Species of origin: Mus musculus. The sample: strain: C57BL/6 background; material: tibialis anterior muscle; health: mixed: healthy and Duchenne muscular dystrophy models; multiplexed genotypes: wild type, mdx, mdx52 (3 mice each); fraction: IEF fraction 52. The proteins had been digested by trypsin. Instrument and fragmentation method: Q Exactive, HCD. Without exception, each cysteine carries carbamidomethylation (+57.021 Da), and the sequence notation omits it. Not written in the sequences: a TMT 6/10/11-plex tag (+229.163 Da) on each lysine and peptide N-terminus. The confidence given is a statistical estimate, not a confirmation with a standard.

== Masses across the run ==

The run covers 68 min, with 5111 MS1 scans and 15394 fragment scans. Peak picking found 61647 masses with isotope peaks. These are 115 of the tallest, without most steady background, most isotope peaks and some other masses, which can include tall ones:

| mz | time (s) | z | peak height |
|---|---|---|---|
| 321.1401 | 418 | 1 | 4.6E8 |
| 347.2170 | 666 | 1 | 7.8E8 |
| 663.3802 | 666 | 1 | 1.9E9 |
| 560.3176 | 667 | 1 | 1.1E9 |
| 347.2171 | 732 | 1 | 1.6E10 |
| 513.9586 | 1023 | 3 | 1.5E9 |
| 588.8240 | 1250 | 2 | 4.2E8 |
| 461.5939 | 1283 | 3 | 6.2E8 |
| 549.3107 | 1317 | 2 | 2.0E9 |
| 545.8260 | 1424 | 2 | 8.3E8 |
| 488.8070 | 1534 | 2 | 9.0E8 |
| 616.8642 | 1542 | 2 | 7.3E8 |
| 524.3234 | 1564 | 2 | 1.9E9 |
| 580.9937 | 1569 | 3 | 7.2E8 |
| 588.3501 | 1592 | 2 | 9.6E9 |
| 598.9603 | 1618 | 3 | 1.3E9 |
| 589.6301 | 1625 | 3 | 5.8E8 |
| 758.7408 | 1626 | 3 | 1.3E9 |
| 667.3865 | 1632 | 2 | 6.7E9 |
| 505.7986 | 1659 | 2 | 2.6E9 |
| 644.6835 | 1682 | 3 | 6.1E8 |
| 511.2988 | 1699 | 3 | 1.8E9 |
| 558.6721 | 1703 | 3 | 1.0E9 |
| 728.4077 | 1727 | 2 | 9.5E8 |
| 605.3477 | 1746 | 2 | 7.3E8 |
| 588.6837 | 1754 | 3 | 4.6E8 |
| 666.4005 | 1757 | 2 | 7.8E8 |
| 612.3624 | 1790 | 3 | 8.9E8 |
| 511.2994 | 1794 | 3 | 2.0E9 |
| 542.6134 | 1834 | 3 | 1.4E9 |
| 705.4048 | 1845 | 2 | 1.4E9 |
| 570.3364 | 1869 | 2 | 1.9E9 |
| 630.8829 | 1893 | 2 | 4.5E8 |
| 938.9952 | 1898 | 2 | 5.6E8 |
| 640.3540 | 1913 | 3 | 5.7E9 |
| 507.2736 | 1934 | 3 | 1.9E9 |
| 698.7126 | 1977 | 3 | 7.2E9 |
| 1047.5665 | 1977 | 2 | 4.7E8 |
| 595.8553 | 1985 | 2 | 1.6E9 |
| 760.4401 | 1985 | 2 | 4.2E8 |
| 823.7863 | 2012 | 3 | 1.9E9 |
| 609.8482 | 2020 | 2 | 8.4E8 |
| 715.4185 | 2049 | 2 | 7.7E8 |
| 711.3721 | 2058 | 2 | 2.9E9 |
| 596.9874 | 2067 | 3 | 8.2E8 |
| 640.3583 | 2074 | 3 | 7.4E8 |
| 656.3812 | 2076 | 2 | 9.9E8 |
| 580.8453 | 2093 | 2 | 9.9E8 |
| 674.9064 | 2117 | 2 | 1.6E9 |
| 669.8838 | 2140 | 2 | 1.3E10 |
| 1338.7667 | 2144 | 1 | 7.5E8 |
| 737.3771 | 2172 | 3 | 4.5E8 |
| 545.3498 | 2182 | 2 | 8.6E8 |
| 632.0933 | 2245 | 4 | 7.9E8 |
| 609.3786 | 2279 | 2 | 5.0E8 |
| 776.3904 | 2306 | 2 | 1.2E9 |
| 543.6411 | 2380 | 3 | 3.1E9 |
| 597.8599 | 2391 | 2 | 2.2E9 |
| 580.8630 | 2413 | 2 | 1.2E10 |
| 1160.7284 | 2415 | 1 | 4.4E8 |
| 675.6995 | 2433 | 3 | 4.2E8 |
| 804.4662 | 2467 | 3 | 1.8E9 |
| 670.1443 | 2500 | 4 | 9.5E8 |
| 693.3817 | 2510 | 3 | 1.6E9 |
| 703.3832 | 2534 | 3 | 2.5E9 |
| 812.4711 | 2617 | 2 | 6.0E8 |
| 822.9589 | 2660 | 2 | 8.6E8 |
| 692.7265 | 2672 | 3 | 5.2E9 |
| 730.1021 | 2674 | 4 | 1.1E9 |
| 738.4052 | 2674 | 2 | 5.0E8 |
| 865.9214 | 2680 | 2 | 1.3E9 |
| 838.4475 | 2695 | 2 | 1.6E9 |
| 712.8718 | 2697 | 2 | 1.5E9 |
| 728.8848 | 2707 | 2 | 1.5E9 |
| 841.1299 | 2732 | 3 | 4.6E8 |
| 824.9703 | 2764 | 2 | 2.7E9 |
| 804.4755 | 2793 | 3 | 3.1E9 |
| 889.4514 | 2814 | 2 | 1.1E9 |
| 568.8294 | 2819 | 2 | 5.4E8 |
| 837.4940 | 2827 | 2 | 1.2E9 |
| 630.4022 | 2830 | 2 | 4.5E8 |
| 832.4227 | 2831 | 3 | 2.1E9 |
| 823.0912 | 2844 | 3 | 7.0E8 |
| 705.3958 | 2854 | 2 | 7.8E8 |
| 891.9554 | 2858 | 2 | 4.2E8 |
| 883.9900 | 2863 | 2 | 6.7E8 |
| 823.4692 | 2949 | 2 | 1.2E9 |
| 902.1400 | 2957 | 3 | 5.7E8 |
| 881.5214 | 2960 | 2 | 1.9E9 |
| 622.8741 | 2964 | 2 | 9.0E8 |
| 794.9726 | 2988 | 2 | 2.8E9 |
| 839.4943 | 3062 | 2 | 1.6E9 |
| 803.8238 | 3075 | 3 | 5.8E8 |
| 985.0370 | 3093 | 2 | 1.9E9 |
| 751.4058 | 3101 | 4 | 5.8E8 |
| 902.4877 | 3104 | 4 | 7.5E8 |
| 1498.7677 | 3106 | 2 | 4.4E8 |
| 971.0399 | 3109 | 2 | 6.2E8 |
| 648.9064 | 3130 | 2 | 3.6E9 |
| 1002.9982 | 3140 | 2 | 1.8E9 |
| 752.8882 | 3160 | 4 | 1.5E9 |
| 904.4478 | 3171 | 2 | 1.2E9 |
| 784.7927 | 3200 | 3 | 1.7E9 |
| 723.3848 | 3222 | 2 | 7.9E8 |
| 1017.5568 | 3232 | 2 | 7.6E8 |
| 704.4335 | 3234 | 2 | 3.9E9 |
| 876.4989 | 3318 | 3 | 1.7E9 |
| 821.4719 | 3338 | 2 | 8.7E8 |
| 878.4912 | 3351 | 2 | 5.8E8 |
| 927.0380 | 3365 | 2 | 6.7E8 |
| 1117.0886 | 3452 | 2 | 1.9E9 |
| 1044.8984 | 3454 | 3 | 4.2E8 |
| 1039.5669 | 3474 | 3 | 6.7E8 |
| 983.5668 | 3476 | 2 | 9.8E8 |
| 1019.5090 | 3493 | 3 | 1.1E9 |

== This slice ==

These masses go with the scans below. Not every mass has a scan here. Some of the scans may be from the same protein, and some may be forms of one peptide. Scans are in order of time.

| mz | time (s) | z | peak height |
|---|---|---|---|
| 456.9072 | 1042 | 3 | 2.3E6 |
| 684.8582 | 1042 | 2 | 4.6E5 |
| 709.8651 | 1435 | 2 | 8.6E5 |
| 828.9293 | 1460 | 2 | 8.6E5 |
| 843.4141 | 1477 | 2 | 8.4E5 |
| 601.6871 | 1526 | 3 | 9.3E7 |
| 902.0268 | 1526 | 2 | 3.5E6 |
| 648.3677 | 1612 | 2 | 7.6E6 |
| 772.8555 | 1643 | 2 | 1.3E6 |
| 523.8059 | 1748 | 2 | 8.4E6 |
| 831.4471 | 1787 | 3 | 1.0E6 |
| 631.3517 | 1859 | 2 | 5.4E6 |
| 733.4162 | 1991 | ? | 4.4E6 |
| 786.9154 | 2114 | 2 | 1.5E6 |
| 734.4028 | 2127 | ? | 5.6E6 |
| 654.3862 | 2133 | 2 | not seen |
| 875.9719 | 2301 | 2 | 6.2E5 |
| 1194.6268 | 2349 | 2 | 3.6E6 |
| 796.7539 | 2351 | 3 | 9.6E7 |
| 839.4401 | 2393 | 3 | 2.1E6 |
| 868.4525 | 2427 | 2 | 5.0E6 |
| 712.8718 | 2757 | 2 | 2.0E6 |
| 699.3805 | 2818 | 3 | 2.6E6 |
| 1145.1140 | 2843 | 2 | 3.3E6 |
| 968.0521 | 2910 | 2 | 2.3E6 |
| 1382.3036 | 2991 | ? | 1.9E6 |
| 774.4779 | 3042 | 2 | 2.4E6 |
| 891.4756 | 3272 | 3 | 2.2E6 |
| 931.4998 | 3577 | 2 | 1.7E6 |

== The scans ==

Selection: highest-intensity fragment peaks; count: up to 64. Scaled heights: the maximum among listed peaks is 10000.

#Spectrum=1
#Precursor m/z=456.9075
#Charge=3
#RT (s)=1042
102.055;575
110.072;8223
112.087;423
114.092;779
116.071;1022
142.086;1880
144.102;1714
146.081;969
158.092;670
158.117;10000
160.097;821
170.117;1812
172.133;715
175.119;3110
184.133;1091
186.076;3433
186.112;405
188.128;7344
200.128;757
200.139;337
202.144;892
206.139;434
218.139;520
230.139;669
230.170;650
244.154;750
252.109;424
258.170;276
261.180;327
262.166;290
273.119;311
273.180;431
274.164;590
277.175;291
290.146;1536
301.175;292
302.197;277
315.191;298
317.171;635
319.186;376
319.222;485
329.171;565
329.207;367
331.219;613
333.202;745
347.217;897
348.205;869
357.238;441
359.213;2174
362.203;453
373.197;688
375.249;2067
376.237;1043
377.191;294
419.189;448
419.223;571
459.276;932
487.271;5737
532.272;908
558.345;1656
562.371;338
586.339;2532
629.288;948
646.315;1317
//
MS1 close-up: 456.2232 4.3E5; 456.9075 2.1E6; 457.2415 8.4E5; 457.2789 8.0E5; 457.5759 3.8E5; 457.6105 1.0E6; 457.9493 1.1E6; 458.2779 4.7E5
Matched peaks: 102.055 -> immonium E, 110.072 -> immonium H, 112.087 -> immonium R-NH3, 158.092 -> y1-NH3, 175.119 -> y1, 230.170 -> whole tag, 273.119 -> y2-NH3, 290.146 -> y2, 331.219 -> a1, 359.213 -> b1, 362.203 -> b4²⁺, 419.189 -> y3, 419.223 -> b5²⁺, 459.276 -> a2, 487.271 -> b2, 532.272 -> y4, 558.345 -> a3, 586.339 -> b3, 629.288 -> y5-NH3, 646.315 -> y5
Possible sequences:
#1 EQVHNLEDR, probability 99%
From: Golgin subfamily A member 4 (Golga4, Q91VW5)

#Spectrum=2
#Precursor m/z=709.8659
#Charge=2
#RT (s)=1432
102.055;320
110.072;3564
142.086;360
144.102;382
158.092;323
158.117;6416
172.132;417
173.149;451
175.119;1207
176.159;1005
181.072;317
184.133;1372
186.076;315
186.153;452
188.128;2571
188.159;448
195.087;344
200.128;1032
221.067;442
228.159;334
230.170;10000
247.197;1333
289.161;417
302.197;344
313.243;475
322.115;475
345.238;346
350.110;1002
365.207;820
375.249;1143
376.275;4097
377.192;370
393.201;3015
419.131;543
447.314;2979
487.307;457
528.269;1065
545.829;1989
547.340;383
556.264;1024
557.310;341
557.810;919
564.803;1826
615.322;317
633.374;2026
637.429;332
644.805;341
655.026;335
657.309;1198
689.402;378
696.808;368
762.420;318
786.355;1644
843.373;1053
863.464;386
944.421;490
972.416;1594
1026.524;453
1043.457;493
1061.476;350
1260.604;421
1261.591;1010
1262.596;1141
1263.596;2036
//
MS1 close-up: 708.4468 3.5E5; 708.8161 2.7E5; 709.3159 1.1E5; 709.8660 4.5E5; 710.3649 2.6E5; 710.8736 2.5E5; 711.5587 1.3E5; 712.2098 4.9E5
Matched peaks: 102.055 -> immonium E, 230.170 -> whole tag, 365.207 -> a1, 376.275 -> y1, 393.201 -> b1, 447.314 -> y2, 528.269 -> a2, 556.264 -> b2, 633.374 -> y4, 657.309 -> b3, 762.420 -> y5, 786.355 -> b4, 843.373 -> b5, 863.464 -> y6, 944.421 -> a6, 972.416 -> b6, 1026.524 -> y7, 1043.457 -> b7
Possible sequences:
#1 M(diox)YTEGEAK, probability 90%
From: Acylphosphatase-2 (Acyp2, P56375)

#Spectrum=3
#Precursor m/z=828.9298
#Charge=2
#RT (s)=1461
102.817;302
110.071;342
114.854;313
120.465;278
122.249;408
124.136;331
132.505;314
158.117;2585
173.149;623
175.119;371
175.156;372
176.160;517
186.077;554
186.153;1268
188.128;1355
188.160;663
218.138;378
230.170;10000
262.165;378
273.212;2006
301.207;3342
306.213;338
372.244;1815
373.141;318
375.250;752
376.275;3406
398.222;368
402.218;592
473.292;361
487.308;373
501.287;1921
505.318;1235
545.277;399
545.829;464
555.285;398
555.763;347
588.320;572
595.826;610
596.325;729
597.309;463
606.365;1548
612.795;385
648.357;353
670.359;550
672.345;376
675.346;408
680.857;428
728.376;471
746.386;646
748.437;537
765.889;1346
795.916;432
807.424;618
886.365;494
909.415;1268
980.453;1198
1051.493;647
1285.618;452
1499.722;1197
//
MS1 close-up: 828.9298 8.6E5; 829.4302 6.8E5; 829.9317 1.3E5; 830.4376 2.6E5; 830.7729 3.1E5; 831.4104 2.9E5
Matched peaks: 230.170 -> whole tag, 273.212 -> a1, 301.207 -> b1, 372.244 -> b2, 376.275 -> y1, 473.292 -> a3, 487.308 -> y2-H2O, 501.287 -> b3, 505.318 -> y2, 588.320 -> b4, 606.365 -> y3, 675.346 -> b5, 728.376 -> b6-H2O, 746.386 -> b6, 748.437 -> y5, 909.415 -> b7, 980.453 -> b8, 1051.493 -> b9, 1285.618 -> y10
Possible sequences:
#1 AAESSAM(diox)AATEK, probability 90%
From: NADH dehydrogenase [ubiquinone] 1 alpha subcomplex subunit 7 (Ndufa7, Q9Z1P6)

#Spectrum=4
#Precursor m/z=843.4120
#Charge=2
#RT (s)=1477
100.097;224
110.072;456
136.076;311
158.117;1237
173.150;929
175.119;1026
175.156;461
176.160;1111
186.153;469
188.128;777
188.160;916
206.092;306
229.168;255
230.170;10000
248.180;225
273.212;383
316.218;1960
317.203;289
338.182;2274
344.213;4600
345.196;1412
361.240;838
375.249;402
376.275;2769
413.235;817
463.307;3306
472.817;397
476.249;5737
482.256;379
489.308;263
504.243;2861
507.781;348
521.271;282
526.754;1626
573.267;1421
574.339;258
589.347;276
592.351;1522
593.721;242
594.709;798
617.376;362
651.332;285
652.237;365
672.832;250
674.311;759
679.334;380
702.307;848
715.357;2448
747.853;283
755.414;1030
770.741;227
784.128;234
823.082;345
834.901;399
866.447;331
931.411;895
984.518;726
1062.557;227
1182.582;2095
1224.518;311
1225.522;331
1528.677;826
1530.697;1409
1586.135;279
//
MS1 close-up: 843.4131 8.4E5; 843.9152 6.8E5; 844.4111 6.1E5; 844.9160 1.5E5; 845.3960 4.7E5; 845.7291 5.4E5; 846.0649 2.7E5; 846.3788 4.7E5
Matched peaks: 136.076 -> immonium Y, 230.170 -> whole tag, 316.218 -> a1, 344.213 -> b1, 376.275 -> y1, 463.307 -> y2, 476.249 -> a2, 504.243 -> b2, 573.267 -> b3, 574.339 -> y3-H2O, 592.351 -> y3, 674.311 -> a4, 702.307 -> b4, 755.414 -> y4, 834.901 -> p-NH3²⁺, 866.447 -> y5-NH3, 931.411 -> b6, 984.518 -> y6, 1182.582 -> y8
Possible sequences:
#1 NCS(-h2o)ETQYESK, probability 85%
From: 14-3-3 protein gamma (Ywhag, P61982)

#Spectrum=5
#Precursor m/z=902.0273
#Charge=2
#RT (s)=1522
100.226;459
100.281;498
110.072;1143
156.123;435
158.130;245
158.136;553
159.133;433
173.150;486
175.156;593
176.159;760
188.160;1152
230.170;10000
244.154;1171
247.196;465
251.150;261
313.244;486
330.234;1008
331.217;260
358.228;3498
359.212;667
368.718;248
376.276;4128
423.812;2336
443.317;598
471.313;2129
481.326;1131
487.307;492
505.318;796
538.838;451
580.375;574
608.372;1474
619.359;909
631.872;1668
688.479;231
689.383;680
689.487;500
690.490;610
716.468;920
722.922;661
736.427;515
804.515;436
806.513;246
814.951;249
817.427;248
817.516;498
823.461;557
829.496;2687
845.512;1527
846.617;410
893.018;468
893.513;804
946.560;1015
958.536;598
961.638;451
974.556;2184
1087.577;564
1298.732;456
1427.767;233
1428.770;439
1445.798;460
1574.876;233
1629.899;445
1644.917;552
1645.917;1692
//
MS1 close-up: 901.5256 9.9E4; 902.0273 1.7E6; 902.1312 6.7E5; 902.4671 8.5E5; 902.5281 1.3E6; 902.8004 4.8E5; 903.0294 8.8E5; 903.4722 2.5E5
Matched peaks: 230.170 -> whole tag, 331.217 -> a1, 359.212 -> b1, 376.276 -> y1, 487.307 -> y2-H2O, 505.318 -> y2, 619.359 -> y3, 688.479 -> a2, 716.468 -> b2, 722.922 -> y8²⁺, 817.516 -> a3, 829.496 -> y5, 845.512 -> b3, 893.018 -> p-H2O²⁺, 893.513 -> p-NH3²⁺, 946.560 -> a4, 958.536 -> y6, 974.556 -> b4, 1087.577 -> y7, 1298.732 -> b7, 1427.767 -> b8
Possible sequences:
#1 EKEEPLNEK, probability 99%
From: Mitochondrial inner membrane m-AAA protease component AFG3L2 (Afg3l2, Q8JZQ2)

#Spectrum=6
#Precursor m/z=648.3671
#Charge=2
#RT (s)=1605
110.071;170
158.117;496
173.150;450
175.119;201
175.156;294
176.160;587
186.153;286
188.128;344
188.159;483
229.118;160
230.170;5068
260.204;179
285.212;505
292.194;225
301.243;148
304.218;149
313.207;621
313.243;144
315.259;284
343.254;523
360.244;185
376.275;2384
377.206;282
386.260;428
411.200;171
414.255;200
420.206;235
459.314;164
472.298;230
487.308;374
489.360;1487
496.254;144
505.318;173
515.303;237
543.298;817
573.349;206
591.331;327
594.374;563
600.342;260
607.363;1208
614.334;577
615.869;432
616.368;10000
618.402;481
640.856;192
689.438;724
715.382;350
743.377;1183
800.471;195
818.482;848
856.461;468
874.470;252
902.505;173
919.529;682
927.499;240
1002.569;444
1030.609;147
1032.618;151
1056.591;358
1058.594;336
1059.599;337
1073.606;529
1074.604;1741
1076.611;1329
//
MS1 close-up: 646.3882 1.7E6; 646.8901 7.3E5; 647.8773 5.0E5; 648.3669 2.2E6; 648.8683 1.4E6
Matched peaks: 230.170 -> whole tag, 376.275 -> y1, 377.206 -> b1, 414.255 -> b2-CH4SO, 489.360 -> y2, 543.298 -> b3-CH4SO, 614.334 -> b4-CH4SO, 616.368 -> p-CH4SO²⁺, 618.402 -> y3, 689.438 -> y4, 743.377 -> b5-CH4SO, 800.471 -> y5-H2O, 818.482 -> y5, 856.461 -> b6-CH4SO, 902.505 -> y6-NH3, 919.529 -> y6
Possible sequences:
#1 M(ox)TEAELK, probability 99%
From: D-aspartate oxidase (Ddo, Q922Z0)

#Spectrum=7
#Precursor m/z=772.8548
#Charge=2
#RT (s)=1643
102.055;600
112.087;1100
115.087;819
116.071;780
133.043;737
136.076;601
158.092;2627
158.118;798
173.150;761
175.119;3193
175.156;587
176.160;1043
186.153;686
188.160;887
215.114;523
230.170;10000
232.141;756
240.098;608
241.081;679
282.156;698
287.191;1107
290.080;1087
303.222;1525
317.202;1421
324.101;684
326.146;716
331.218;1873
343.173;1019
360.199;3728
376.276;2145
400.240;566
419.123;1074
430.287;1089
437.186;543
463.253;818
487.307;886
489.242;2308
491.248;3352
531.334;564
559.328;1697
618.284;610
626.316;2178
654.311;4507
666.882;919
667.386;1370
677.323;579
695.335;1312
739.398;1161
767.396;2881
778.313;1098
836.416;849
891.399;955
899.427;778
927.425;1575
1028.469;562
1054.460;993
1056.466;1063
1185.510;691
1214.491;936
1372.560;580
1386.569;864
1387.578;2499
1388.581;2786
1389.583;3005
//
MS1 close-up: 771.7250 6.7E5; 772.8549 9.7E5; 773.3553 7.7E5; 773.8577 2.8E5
Matched peaks: 102.055 -> immonium E, 112.087 -> immonium R-NH3, 133.043 -> immonium C(cam), 136.076 -> immonium Y, 158.092 -> y1-NH3, 175.119 -> y1, 215.114 -> y2-NH3, 230.170 -> whole tag, 232.141 -> y2, 290.080 -> int CE, 303.222 -> a1, 324.101 -> int CY, 331.218 -> b1, 343.173 -> y3-NH3, 360.199 -> y3, 419.123 -> int CEE, 437.186 -> int CYI, 463.253 -> a2, 489.242 -> y4, 491.248 -> b2, 618.284 -> y5, 626.316 -> a3, 654.311 -> b3, 739.398 -> a4, 767.396 -> b4, 778.313 -> y6, 891.399 -> y7, 899.427 -> a5, 927.425 -> b5, 1028.469 -> a6, 1054.460 -> y8, 1056.466 -> b6, 1185.510 -> b7, 1214.491 -> y9
Possible sequences:
#1 TCYICEEQGR, probability 99%
From: Myeloid/lymphoid or mixed-lineage leukemia; translocated to, 6 (Mllt6, B1AR10)

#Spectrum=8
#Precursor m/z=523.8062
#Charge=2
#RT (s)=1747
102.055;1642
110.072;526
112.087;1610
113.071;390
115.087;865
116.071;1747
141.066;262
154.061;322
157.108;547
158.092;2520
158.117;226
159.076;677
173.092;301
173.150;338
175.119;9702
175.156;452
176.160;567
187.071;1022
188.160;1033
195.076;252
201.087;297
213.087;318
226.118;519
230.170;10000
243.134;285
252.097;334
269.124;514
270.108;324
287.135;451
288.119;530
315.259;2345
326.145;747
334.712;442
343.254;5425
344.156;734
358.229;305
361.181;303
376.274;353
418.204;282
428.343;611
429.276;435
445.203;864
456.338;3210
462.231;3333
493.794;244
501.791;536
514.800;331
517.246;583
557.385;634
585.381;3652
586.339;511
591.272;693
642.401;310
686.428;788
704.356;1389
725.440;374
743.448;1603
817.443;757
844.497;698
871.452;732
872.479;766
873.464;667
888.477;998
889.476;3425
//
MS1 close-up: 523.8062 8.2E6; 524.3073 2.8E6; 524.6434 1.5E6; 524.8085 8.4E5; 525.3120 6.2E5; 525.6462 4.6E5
Matched peaks: 102.055 -> immonium E, 112.087 -> immonium R-NH3, 141.066 -> int TG-H2O, 157.108 -> y1-H2O, 158.092 -> y1-NH3, 159.076 -> int TG, 175.119 -> y1, 187.071 -> int GE, 230.170 -> whole tag, 243.134 -> int IE, 270.108 -> int ETG-H2O, 287.135 -> y2-NH3, 288.119 -> int ETG, 315.259 -> a1, 343.254 -> b1, 344.156 -> y3-NH3, 361.181 -> y3, 428.343 -> a2, 445.203 -> y4-NH3, 456.338 -> b2, 462.231 -> y4, 514.800 -> p-H2O²⁺, 557.385 -> a3, 585.381 -> b3, 591.272 -> y5, 686.428 -> b4, 704.356 -> y6, 725.440 -> b5-H2O, 743.448 -> b5
Possible sequences:
#1 LIETGER, probability 99%
From: Transcription and mRNA export factor ENY2 (Eny2, Q9JIX0)

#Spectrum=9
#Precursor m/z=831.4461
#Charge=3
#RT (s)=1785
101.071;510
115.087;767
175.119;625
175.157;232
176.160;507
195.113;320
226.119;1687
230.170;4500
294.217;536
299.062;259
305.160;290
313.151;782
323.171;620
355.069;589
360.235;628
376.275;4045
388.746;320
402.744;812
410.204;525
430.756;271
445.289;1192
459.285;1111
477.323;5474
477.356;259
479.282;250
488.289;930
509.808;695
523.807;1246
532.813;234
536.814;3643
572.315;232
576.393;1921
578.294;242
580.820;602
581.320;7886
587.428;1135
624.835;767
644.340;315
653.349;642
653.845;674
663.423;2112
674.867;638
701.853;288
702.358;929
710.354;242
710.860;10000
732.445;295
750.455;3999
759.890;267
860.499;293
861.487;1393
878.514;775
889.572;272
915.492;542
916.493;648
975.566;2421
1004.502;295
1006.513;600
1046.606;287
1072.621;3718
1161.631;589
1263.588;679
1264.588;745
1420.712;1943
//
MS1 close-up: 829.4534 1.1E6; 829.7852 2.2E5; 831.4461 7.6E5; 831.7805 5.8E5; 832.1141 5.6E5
Matched peaks: 101.071 -> immonium Q, 195.113 -> int PP, 226.119 -> int PQ, 230.170 -> whole tag, 294.217 -> b1²⁺, 313.151 -> int PQS, 323.171 -> int PPQ, 376.275 -> y1, 402.744 -> b3²⁺, 410.204 -> int PPQS, 430.756 -> y6-H2O²⁺, 459.285 -> b4²⁺, 477.323 -> y2, 479.282 -> y7-H2O²⁺, 488.289 -> y7²⁺, 523.807 -> b5²⁺, 536.814 -> y8²⁺, 572.315 -> b6-H2O²⁺, 576.393 -> y3, 581.320 -> b6²⁺, 587.428 -> b1, 624.835 -> b7²⁺, 644.340 -> b8-H2O²⁺, 653.349 -> b8²⁺, 653.845 -> b8²⁺ iso1, 663.423 -> y4, 701.853 -> b9-H2O²⁺, 710.860 -> b9²⁺, 732.445 -> y5-H2O, 750.455 -> y5, 860.499 -> y6-H2O, 861.487 -> y6-NH3, 878.514 -> y6, 975.566 -> y7, 1046.606 -> b5, 1072.621 -> y8, 1161.631 -> b6, 1420.712 -> b9
Possible sequences:
#1 KCGLEDSGDPPQSSVTK, probability 99%
From: Zinc finger CCCH domain-containing protein 11A (Zc3h11a, Q6NZF1)

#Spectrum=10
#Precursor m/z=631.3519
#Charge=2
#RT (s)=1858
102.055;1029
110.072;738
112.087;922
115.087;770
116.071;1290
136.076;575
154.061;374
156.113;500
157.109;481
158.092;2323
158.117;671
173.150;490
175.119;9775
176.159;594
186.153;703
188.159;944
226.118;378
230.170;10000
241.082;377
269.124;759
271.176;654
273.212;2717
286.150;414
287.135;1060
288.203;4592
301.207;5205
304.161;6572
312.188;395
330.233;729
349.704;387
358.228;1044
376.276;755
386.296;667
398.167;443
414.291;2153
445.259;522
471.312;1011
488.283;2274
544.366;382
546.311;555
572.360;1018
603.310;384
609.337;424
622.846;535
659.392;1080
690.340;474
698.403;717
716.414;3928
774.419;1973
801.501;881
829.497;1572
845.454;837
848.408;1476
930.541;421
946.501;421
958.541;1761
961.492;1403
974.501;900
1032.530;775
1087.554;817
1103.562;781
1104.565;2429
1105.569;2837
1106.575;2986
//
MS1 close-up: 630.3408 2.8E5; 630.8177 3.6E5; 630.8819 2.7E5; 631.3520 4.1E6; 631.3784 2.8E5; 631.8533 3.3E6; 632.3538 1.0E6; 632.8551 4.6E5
Matched peaks: 102.055 -> immonium E, 112.087 -> immonium R-NH3, 157.109 -> y1-H2O, 158.092 -> y1-NH3, 175.119 -> y1, 230.170 -> whole tag, 273.212 -> a1, 286.150 -> y2-H2O, 287.135 -> y2-NH3, 301.207 -> b1, 304.161 -> y2, 386.296 -> a2, 414.291 -> b2, 471.312 -> b3, 544.366 -> a4, 572.360 -> b4, 603.310 -> y5, 659.392 -> b5, 690.340 -> y6, 698.403 -> b6-H2O, 716.414 -> b6, 801.501 -> a7, 829.497 -> b7, 848.408 -> y8, 930.541 -> a8, 958.541 -> b8, 961.492 -> y9
Possible sequences:
#1 ALGTSGLEER, probability 99%
From: Acidic amino acid decarboxylase GADL1 (Gadl1, Q80WP8)

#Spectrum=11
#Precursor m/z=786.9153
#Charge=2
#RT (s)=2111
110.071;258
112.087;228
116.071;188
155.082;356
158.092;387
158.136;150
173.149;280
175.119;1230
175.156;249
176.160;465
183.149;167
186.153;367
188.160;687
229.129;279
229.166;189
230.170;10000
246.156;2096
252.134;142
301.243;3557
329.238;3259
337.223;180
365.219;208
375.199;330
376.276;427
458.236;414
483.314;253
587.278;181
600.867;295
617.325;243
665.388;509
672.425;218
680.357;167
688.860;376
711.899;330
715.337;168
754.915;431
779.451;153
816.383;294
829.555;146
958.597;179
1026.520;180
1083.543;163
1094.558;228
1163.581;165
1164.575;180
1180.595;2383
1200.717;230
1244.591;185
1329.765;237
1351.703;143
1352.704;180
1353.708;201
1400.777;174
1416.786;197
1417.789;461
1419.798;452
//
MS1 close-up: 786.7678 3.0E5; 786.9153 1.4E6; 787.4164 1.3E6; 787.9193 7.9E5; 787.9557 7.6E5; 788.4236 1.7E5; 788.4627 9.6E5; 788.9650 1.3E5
Matched peaks: 112.087 -> immonium R-NH3, 158.092 -> y1-NH3, 175.119 -> y1, 229.129 -> y2-NH3, 230.170 -> whole tag, 246.156 -> y2, 252.134 -> int PGP, 301.243 -> a1, 329.238 -> b1, 365.219 -> int PGPL, 375.199 -> y3, 458.236 -> y4-CH4SO, 483.314 -> b3, 587.278 -> y5-CH4SO, 715.337 -> y6-CH4SO, 754.915 -> p-CH4SO²⁺, 816.383 -> y7-CH4SO, 1026.520 -> y9-CH4SO, 1083.543 -> y10-CH4SO, 1180.595 -> y11-CH4SO, 1244.591 -> y11
Possible sequences:
#1 VPGPLTQEM(ox)EAR, probability 90%
From: tRNA endonuclease ANKZF1 (Ankzf1, Q80UU1)

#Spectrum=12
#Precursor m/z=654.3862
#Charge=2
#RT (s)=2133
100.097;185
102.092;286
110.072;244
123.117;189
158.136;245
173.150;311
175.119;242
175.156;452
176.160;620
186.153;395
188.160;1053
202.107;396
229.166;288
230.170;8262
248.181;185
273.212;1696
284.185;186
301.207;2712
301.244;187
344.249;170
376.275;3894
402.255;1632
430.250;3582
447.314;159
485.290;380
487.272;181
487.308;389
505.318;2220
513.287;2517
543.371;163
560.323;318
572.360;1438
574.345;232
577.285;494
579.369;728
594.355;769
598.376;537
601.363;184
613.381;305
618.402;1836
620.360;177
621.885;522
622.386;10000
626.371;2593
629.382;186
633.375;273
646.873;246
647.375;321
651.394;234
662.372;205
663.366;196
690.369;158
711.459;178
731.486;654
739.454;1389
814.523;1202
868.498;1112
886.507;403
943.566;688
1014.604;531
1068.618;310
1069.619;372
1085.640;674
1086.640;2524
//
Matched peaks: 230.170 -> whole tag, 273.212 -> a1, 301.207 -> b1, 376.275 -> y1, 402.255 -> a2, 430.250 -> b2, 487.308 -> y2-H2O, 505.318 -> y2, 513.287 -> b3-CH4SO, 577.285 -> b3, 618.402 -> y3, 622.386 -> p-CH4SO²⁺, 626.371 -> b4-CH4SO, 662.372 -> a4, 690.369 -> b4, 731.486 -> y4, 739.454 -> b5-CH4SO, 814.523 -> y5-CH4SO, 868.498 -> b6-CH4SO, 943.566 -> y6-CH4SO
Possible sequences:
#1 AEM(ox)IIEK, probability 99%
From: Retinoid-inducible serine carboxypeptidase (Scpep1, Q920A5)

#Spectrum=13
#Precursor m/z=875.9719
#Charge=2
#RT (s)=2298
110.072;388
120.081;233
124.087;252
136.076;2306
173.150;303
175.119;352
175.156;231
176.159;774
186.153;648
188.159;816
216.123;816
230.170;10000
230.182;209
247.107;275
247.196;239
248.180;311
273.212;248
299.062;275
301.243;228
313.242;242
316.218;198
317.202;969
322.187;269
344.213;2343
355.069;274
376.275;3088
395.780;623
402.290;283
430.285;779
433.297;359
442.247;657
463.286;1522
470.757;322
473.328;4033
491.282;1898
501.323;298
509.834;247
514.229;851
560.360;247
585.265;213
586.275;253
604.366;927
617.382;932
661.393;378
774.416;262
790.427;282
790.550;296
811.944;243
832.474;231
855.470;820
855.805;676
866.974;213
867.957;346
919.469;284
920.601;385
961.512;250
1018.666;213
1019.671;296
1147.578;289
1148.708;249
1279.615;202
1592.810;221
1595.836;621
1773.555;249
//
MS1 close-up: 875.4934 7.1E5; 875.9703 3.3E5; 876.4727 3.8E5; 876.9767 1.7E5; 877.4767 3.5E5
Matched peaks: 120.081 -> immonium F, 230.170 -> whole tag, 316.218 -> a1, 344.213 -> b1, 376.275 -> y1, 463.286 -> a2, 473.328 -> y2, 491.282 -> b2, 560.360 -> y3, 604.366 -> b3, 617.382 -> y4, 661.393 -> b4, 790.427 -> b5, 832.474 -> y6, 866.974 -> p-H2O²⁺, 919.469 -> b6, 961.512 -> y7, 1147.578 -> y9
Possible sequences:
#1 NFLGEESQGSPK, probability 99%
From: RIKEN cDNA 9330159F19 gene (9330159F19Rik, D3Z623)

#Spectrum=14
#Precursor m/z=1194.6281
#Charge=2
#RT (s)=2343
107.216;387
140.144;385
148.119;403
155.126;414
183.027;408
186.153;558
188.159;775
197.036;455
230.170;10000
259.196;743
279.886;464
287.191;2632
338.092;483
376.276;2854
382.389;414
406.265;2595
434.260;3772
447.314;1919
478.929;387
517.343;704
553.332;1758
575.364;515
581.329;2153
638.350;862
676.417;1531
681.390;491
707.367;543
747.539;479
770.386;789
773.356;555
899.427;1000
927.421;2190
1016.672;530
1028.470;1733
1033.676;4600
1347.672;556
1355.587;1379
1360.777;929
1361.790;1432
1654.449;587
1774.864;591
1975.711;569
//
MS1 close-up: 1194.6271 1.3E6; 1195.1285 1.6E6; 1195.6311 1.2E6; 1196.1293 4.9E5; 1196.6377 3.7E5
Matched peaks: 230.170 -> whole tag, 259.196 -> a1, 287.191 -> b1, 376.276 -> y1, 406.265 -> a2, 434.260 -> b2, 447.314 -> y2, 553.332 -> a3, 581.329 -> b3, 638.350 -> b4, 676.417 -> y4, 899.427 -> a6, 927.421 -> b6, 1028.470 -> b7, 1033.676 -> y5, 1355.587 -> b10, 1360.777 -> y8, 1361.790 -> y8 iso1
Possible sequences:
#1 GFFGCETPDDKTQAK, probability 99%
From: Obscurin (Obscn, A2AAJ9)

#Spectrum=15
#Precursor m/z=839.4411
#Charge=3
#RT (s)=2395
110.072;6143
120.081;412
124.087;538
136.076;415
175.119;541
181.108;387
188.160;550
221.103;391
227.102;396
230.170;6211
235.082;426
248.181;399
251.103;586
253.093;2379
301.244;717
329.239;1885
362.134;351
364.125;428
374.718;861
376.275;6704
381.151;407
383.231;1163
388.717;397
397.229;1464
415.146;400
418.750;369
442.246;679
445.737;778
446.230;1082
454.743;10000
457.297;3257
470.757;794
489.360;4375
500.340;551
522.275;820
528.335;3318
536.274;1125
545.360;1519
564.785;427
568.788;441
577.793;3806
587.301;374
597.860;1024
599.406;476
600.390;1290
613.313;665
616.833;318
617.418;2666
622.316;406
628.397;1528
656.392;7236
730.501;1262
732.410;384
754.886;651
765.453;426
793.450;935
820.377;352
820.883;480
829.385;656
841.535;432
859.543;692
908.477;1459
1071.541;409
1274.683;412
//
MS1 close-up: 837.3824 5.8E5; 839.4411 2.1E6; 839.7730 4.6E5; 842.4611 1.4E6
Matched peaks: 110.072 -> immonium H, 136.076 -> immonium Y, 230.170 -> whole tag, 253.093 -> int HD, 301.244 -> a1, 329.239 -> b1, 362.134 -> int DYT(-h2o), 376.275 -> y1, 381.151 -> int QHD, 388.717 -> b5-NH3²⁺, 397.229 -> b5²⁺, 445.737 -> b6-H2O²⁺, 446.230 -> b6-NH3²⁺, 454.743 -> b6²⁺, 457.297 -> b2, 489.360 -> y2, 500.340 -> a3, 528.335 -> b3, 536.274 -> b7²⁺, 568.788 -> b8-H2O²⁺, 577.793 -> b8²⁺, 599.406 -> y3-H2O, 600.390 -> y3-NH3, 613.313 -> b9²⁺, 617.418 -> y3, 628.397 -> a4, 656.392 -> b4, 730.501 -> y4, 765.453 -> a5, 793.450 -> b5, 820.377 -> b13-H2O²⁺, 820.883 -> b13-H2O²⁺ iso1, 829.385 -> b13²⁺, 841.535 -> y5-H2O, 859.543 -> y5, 908.477 -> b6, 1071.541 -> b7
Possible sequences:
#1 VQAQHDYT(-h2o)ATDTDELQLK, probability 40%
#2 VQAQHDYTATD(-h2o)TDELQLK, probability 25%
#3 VQAQHDYTATDTD(-h2o)ELQLK, probability 20%
These differ only in where the modification sits.
From: Myc box-dependent-interacting protein 1 (Bin1, O08539)

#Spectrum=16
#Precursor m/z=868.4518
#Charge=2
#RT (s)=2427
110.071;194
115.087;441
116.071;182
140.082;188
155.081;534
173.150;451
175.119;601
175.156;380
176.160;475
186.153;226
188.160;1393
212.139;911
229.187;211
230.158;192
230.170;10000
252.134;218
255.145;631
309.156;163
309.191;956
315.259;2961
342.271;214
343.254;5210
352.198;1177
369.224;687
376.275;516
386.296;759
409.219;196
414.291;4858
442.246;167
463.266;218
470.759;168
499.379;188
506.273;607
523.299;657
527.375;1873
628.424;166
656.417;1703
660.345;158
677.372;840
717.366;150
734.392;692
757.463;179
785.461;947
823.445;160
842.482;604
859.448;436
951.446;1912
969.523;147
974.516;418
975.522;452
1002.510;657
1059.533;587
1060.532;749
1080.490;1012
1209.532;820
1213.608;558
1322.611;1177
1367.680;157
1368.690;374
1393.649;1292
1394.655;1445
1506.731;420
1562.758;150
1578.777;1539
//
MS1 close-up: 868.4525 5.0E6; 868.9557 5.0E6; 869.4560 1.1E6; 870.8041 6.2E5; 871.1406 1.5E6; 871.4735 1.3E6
Matched peaks: 155.081 -> int GP, 175.119 -> y1, 230.170 -> whole tag, 252.134 -> int PGP, 255.145 -> y2-NH3, 309.156 -> int GPGP, 315.259 -> a1, 343.254 -> b1, 352.198 -> y3-NH3, 369.224 -> y3, 386.296 -> a2, 409.219 -> y4-NH3, 414.291 -> b2, 499.379 -> a3, 506.273 -> y5-NH3, 523.299 -> y5, 527.375 -> b3, 628.424 -> a4, 656.417 -> b4, 660.345 -> y7-NH3, 677.372 -> y7, 717.366 -> y8-NH3, 734.392 -> y8, 757.463 -> a5, 785.461 -> b5, 842.482 -> b6, 859.448 -> p-H2O²⁺, 951.446 -> y10, 974.516 -> a7, 975.522 -> a7 iso1, 1002.510 -> b7, 1059.533 -> b8, 1060.532 -> b8 iso1, 1080.490 -> y11, 1209.532 -> y12, 1213.608 -> b10, 1322.611 -> y13, 1367.680 -> b12, 1393.649 -> y14, 1394.655 -> y14 iso1
Possible sequences:
#1 LALEEGCGPGPGPPR, probability 99%
From: E3 ubiquitin-protein ligase TRIM47 (Trim47, Q8C0E3)

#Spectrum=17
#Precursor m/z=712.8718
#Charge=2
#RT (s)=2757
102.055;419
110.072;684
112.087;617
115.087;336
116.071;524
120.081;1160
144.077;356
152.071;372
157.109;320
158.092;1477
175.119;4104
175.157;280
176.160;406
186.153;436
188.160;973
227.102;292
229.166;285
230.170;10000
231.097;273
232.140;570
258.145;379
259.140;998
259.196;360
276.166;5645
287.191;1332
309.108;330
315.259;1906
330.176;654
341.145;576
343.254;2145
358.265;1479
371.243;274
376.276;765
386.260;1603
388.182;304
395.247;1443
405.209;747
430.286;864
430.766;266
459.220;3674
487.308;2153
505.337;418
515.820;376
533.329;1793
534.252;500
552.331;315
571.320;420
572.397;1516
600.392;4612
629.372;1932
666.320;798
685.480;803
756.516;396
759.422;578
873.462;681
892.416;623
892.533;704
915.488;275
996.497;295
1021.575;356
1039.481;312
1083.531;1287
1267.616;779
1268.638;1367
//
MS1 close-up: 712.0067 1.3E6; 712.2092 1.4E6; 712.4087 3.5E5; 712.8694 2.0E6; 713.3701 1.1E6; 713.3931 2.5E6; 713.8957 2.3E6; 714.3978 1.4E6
Matched peaks: 102.055 -> immonium E, 112.087 -> immonium R-NH3, 120.081 -> immonium F, 157.109 -> y1-H2O, 158.092 -> y1-NH3, 175.119 -> y1, 230.170 -> whole tag, 259.196 -> a1, 287.191 -> b1, 341.145 -> int PEN, 358.265 -> a2, 386.260 -> b2, 388.182 -> y3-NH3, 405.209 -> y3, 505.337 -> a3, 533.329 -> b3, 666.320 -> y5, 759.422 -> b5, 873.462 -> b6, 892.416 -> y7, 1039.481 -> y8
Possible sequences:
#1 GVFPENFTER, probability 98%
From: Myc box-dependent-interacting protein 1 (Bin1, O08539)

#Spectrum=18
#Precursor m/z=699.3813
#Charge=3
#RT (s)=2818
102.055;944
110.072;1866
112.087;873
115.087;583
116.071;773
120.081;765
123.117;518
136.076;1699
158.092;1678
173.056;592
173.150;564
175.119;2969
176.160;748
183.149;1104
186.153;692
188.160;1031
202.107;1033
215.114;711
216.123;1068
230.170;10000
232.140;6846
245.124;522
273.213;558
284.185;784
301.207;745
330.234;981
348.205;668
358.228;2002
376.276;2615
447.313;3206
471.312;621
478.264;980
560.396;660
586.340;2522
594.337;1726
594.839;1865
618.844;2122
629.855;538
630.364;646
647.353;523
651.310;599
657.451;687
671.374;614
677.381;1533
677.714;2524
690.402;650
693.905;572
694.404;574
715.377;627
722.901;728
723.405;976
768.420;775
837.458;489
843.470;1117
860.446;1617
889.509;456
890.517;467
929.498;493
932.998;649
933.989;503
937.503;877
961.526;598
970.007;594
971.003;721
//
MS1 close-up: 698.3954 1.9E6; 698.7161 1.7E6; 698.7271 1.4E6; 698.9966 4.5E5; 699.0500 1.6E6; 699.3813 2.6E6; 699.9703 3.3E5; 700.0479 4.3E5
Matched peaks: 102.055 -> immonium E, 112.087 -> immonium R-NH3, 158.092 -> y1-NH3, 175.119 -> y1, 215.114 -> y2-NH3, 230.170 -> whole tag, 232.140 -> y2, 273.213 -> a1, 301.207 -> b1, 618.844 -> b6²⁺, 647.353 -> b7²⁺, 651.310 -> b3, 723.405 -> y11²⁺, 768.420 -> b9²⁺, 860.446 -> y8, 932.998 -> b12²⁺
Possible sequences:
#1 ACW(kyn)LKDGIELTDGR, probability 90%
From: Obscurin (Obscn, A2AAJ9)

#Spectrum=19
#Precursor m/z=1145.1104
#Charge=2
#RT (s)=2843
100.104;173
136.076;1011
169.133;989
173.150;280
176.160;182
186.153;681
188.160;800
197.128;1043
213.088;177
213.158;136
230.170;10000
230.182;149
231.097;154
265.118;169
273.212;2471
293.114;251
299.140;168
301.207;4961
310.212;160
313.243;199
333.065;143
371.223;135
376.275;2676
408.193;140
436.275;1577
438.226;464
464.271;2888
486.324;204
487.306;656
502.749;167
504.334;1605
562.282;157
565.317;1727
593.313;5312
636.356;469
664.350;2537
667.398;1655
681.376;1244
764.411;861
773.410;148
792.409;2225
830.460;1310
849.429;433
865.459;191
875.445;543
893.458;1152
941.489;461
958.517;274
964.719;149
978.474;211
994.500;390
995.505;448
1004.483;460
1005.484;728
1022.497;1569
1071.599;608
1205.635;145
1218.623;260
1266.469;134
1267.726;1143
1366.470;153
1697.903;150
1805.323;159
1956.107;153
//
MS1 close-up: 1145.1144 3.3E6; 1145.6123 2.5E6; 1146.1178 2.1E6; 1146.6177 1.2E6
Matched peaks: 136.076 -> immonium Y, 169.133 -> int PV-CO, 197.128 -> int PV, 213.088 -> int TE-H2O, 213.158 -> int VL, 230.170 -> whole tag, 231.097 -> int TE, 265.118 -> int YE-CO, 273.212 -> a1, 293.114 -> int YE, 301.207 -> b1, 310.212 -> int PVL, 376.275 -> y1, 436.275 -> a2, 464.271 -> b2, 486.324 -> y2-H2O, 487.306 -> y2-NH3, 504.334 -> y2, 565.317 -> a3, 593.313 -> b3, 636.356 -> a4, 664.350 -> b4, 667.398 -> y3, 764.411 -> a5, 792.409 -> b5, 830.460 -> y4, 865.459 -> a6, 875.445 -> b6-H2O, 893.458 -> b6, 941.489 -> y5-NH3, 958.517 -> y5, 994.500 -> a7, 995.505 -> a7 iso1, 1004.483 -> b7-H2O, 1022.497 -> b7, 1071.599 -> y6, 1218.623 -> b9, 1267.726 -> y8
Possible sequences:
#1 AYEAQTEPVLQYYQK, probability 99%
From: GTP:AMP phosphotransferase AK3, mitochondrial (Ak3, Q9WTP7)

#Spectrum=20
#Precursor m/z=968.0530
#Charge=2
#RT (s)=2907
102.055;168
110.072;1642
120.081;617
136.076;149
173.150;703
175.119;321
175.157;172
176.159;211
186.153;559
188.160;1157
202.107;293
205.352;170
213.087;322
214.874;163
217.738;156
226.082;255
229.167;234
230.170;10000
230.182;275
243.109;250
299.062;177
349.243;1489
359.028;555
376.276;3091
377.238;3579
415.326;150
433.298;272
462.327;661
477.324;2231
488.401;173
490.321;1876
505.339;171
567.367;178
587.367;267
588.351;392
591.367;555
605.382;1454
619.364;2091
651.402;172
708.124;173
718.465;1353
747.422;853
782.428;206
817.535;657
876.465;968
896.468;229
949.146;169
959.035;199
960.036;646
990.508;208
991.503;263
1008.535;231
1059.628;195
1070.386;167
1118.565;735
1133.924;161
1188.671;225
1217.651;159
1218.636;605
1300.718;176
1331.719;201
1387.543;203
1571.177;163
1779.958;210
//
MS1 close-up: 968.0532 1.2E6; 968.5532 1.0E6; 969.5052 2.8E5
Matched peaks: 102.055 -> immonium E, 120.081 -> immonium F, 230.170 -> whole tag, 243.109 -> int NQ, 349.243 -> a1, 376.276 -> y1, 377.238 -> b1, 462.327 -> a2, 477.324 -> y2, 490.321 -> b2, 587.367 -> y3-H2O, 588.351 -> y3-NH3, 591.367 -> a3, 605.382 -> y3, 619.364 -> b3, 718.465 -> y4, 747.422 -> b4, 817.535 -> y5, 876.465 -> b5, 990.508 -> b6, 1059.628 -> y7, 1118.565 -> b7, 1188.671 -> y8
Possible sequences:
#1 FLEQQ(deam)NQVLQTK, probability 99%
From: Keratin, type II cytoskeletal 1 (KRT1, P04264, Homo sapiens) (or a close relative), a common contaminant

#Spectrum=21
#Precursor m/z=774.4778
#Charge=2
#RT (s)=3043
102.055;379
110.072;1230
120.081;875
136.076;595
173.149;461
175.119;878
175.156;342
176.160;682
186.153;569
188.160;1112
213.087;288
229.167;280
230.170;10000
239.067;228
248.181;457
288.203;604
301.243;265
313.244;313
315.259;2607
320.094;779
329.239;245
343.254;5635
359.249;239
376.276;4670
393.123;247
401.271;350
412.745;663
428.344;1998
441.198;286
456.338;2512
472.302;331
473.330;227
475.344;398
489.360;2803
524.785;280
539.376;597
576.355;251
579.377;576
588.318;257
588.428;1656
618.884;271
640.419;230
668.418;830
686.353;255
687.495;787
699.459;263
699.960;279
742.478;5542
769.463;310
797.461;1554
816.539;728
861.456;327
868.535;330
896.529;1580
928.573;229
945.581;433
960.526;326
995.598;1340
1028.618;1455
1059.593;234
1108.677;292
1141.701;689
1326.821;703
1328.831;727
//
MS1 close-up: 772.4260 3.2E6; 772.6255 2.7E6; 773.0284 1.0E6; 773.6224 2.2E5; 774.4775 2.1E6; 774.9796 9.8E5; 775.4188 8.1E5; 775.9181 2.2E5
Matched peaks: 102.055 -> immonium E, 230.170 -> whole tag, 315.259 -> a1, 343.254 -> b1, 359.249 -> y1-NH3, 376.276 -> y1, 428.344 -> a2, 456.338 -> b2, 489.360 -> y2, 539.376 -> b3-CH4SO, 588.428 -> y3, 668.418 -> b4-CH4SO, 687.495 -> y4, 742.478 -> p-CH4SO²⁺, 797.461 -> b5-CH4SO, 816.539 -> y5, 861.456 -> b5, 896.529 -> b6-CH4SO, 945.581 -> y6, 960.526 -> b6, 995.598 -> b7-CH4SO, 1028.618 -> y7-CH4SO, 1059.593 -> b7, 1108.677 -> b8-CH4SO, 1141.701 -> y8-CH4SO
Possible sequences:
#1 LIM(ox)EEVVLK, probability 99%
From: Acidic amino acid decarboxylase GADL1 (Gadl1, Q80WP8)

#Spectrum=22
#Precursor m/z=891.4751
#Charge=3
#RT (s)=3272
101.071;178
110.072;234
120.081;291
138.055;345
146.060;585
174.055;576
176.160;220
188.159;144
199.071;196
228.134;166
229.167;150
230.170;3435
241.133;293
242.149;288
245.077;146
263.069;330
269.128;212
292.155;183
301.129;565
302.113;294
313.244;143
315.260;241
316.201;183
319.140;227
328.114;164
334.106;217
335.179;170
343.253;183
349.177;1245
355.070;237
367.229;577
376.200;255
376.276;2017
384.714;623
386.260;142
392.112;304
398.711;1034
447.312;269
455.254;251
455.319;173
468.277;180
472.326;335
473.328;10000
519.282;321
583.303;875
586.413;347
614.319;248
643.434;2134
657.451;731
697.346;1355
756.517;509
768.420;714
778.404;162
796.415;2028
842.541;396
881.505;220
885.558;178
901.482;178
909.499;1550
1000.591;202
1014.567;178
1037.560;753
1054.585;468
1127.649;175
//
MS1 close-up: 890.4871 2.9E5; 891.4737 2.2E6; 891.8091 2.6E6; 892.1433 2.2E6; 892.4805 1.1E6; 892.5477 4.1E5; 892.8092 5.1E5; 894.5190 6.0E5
Matched peaks: 101.071 -> immonium Q, 110.072 -> immonium H, 228.134 -> int LN, 230.170 -> whole tag, 242.149 -> int IQ, 245.077 -> int DE, 263.069 -> int M(ox)D, 292.155 -> b3²⁺, 319.140 -> int QW(kyn), 334.106 -> int AM(ox)D, 349.177 -> b4²⁺, 367.229 -> b1, 376.276 -> y1, 392.112 -> int M(ox)DE, 398.711 -> b5²⁺, 455.254 -> b6²⁺, 455.319 -> y2-H2O, 468.277 -> b2, 473.328 -> y2, 519.282 -> b7²⁺, 583.303 -> b3, 586.413 -> y3, 614.319 -> b8²⁺, 643.434 -> y4, 697.346 -> b4, 756.517 -> y5, 768.420 -> a5, 778.404 -> b5-H2O, 796.415 -> b5, 881.505 -> a6, 885.558 -> y6, 909.499 -> b6, 1000.591 -> y7, 1037.560 -> b7
Possible sequences:
#1 HTDNVIQW(kyn)LNAM(ox)DEIGLPK, probability 90%
From: Ras GTPase-activating-like protein IQGAP1 (Iqgap1, Q9JKF1)

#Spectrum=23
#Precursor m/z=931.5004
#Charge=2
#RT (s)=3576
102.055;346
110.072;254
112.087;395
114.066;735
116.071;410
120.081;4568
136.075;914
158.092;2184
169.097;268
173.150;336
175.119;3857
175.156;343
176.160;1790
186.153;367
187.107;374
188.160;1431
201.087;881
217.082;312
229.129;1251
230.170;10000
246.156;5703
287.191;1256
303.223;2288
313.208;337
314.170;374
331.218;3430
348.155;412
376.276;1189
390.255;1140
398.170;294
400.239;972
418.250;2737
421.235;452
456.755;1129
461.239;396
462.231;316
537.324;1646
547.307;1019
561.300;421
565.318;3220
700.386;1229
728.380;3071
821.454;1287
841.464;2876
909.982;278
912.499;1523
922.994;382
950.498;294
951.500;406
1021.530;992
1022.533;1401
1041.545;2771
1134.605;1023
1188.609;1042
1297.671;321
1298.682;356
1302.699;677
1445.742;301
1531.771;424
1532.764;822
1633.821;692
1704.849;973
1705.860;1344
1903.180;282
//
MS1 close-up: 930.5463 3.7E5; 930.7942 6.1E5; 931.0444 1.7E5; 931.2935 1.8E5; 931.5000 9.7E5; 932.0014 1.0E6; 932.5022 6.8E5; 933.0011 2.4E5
Matched peaks: 102.055 -> immonium E, 112.087 -> immonium R-NH3, 120.081 -> immonium F, 136.075 -> immonium Y, 158.092 -> y1-NH3, 169.097 -> int VS-H2O, 175.119 -> y1, 187.107 -> int VS, 201.087 -> int AE, 217.082 -> int SE, 229.129 -> y2-NH3, 230.170 -> whole tag, 246.156 -> y2, 303.223 -> a1, 314.170 -> int LAE, 331.218 -> b1, 348.155 -> int AEF, 390.255 -> a2, 398.170 -> int SFY, 400.239 -> b2-H2O, 418.250 -> b2, 461.239 -> int LAEF, 462.231 -> y4, 537.324 -> a3, 547.307 -> b3-H2O, 561.300 -> y5, 565.318 -> b3, 700.386 -> a4, 728.380 -> b4, 821.454 -> y7, 841.464 -> b5, 912.499 -> b6, 950.498 -> y8, 1021.530 -> y9, 1041.545 -> b7, 1134.605 -> y10, 1188.609 -> b8, 1297.671 -> y11, 1298.682 -> y11 iso1, 1531.771 -> y13
Possible sequences:
#1 TSFYLAEFLVSEAR, probability 99%
From: Gamma-glutamyl hydrolase (Ggh, Q9Z0L8)

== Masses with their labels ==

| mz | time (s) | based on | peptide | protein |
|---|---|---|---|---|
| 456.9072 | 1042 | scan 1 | EQVHNLEDR | Golga4 |
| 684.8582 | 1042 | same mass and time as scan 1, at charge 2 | EQVHNLEDR | Golga4 |
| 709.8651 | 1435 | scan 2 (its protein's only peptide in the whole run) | M(diox)YTEGEAK | Acyp2 (rests on one peptide) |
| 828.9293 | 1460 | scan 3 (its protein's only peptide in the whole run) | AAESSAM(diox)AATEK | Ndufa7 (rests on one peptide) |
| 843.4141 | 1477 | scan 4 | NCS(-h2o)ETQYESK | Ywhag |
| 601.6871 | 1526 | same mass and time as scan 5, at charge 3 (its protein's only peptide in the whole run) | EKEEPLNEK | Afg3l2 (rests on one peptide) |
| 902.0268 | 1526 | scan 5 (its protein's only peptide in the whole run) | EKEEPLNEK | Afg3l2 (rests on one peptide) |
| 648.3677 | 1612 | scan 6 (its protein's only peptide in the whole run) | M(ox)TEAELK | Ddo (rests on one peptide) |
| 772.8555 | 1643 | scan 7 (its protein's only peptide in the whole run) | TCYICEEQGR | Mllt6 (rests on one peptide) |
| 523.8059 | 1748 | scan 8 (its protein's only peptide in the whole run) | LIETGER | Eny2 (rests on one peptide) |
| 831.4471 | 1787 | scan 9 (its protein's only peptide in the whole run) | KCGLEDSGDPPQSSVTK | Zc3h11a (rests on one peptide) |
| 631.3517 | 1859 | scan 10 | ALGTSGLEER | Gadl1 |
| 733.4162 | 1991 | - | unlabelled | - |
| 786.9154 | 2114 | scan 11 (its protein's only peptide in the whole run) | VPGPLTQEM(ox)EAR | Ankzf1 (rests on one peptide) |
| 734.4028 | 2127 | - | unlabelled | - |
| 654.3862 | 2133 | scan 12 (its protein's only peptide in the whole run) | AEM(ox)IIEK | Scpep1 (rests on one peptide) |
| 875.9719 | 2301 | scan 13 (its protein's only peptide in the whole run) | NFLGEESQGSPK | RIKEN cDNA 9330159F19 gene (D3Z623) (rests on one peptide) |
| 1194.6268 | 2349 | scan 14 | GFFGCETPDDKTQAK | Obscn |
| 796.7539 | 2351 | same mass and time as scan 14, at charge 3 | GFFGCETPDDKTQAK | Obscn |
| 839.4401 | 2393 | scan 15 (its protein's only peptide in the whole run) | VQAQHDYT(-h2o)ATDTDELQLK (site uncertain) | Bin1 (rests on one peptide) |
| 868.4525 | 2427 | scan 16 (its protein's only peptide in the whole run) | LALEEGCGPGPGPPR | Trim47 (rests on one peptide) |
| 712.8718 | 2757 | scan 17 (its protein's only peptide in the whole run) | GVFPENFTER | Bin1 (rests on one peptide) |
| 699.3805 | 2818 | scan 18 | ACW(kyn)LKDGIELTDGR | Obscn |
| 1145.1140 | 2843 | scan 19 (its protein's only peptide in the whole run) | AYEAQTEPVLQYYQK | Ak3 (rests on one peptide) |
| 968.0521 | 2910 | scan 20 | FLEQQ(deam)NQVLQTK | KRT1 of Homo sapiens (or a close relative), a contaminant |
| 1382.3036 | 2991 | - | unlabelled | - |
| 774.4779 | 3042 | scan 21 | LIM(ox)EEVVLK | Gadl1 |
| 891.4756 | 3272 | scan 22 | HTDNVIQW(kyn)LNAM(ox)DEIGLPK | Iqgap1 |
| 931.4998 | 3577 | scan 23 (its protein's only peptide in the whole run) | TSFYLAEFLVSEAR | Ggh (rests on one peptide) |

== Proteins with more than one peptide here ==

- Scans 10 and 21: 2 peptides of Acidic amino acid decarboxylase GADL1 (Gadl1, Q80WP8). These scans cover residues 84-92 and 428-437 of its 550 residues.
- Scans 14 and 18: 2 peptides of Obscurin (Obscn, A2AAJ9). These scans cover residues 2488-2502 and 5878-5891 of its 8886 residues.
- Scans 15 and 17: 2 peptides of Myc box-dependent-interacting protein 1 (Bin1, O08539). These scans cover residues 520-537 and 577-586 of its 588 residues.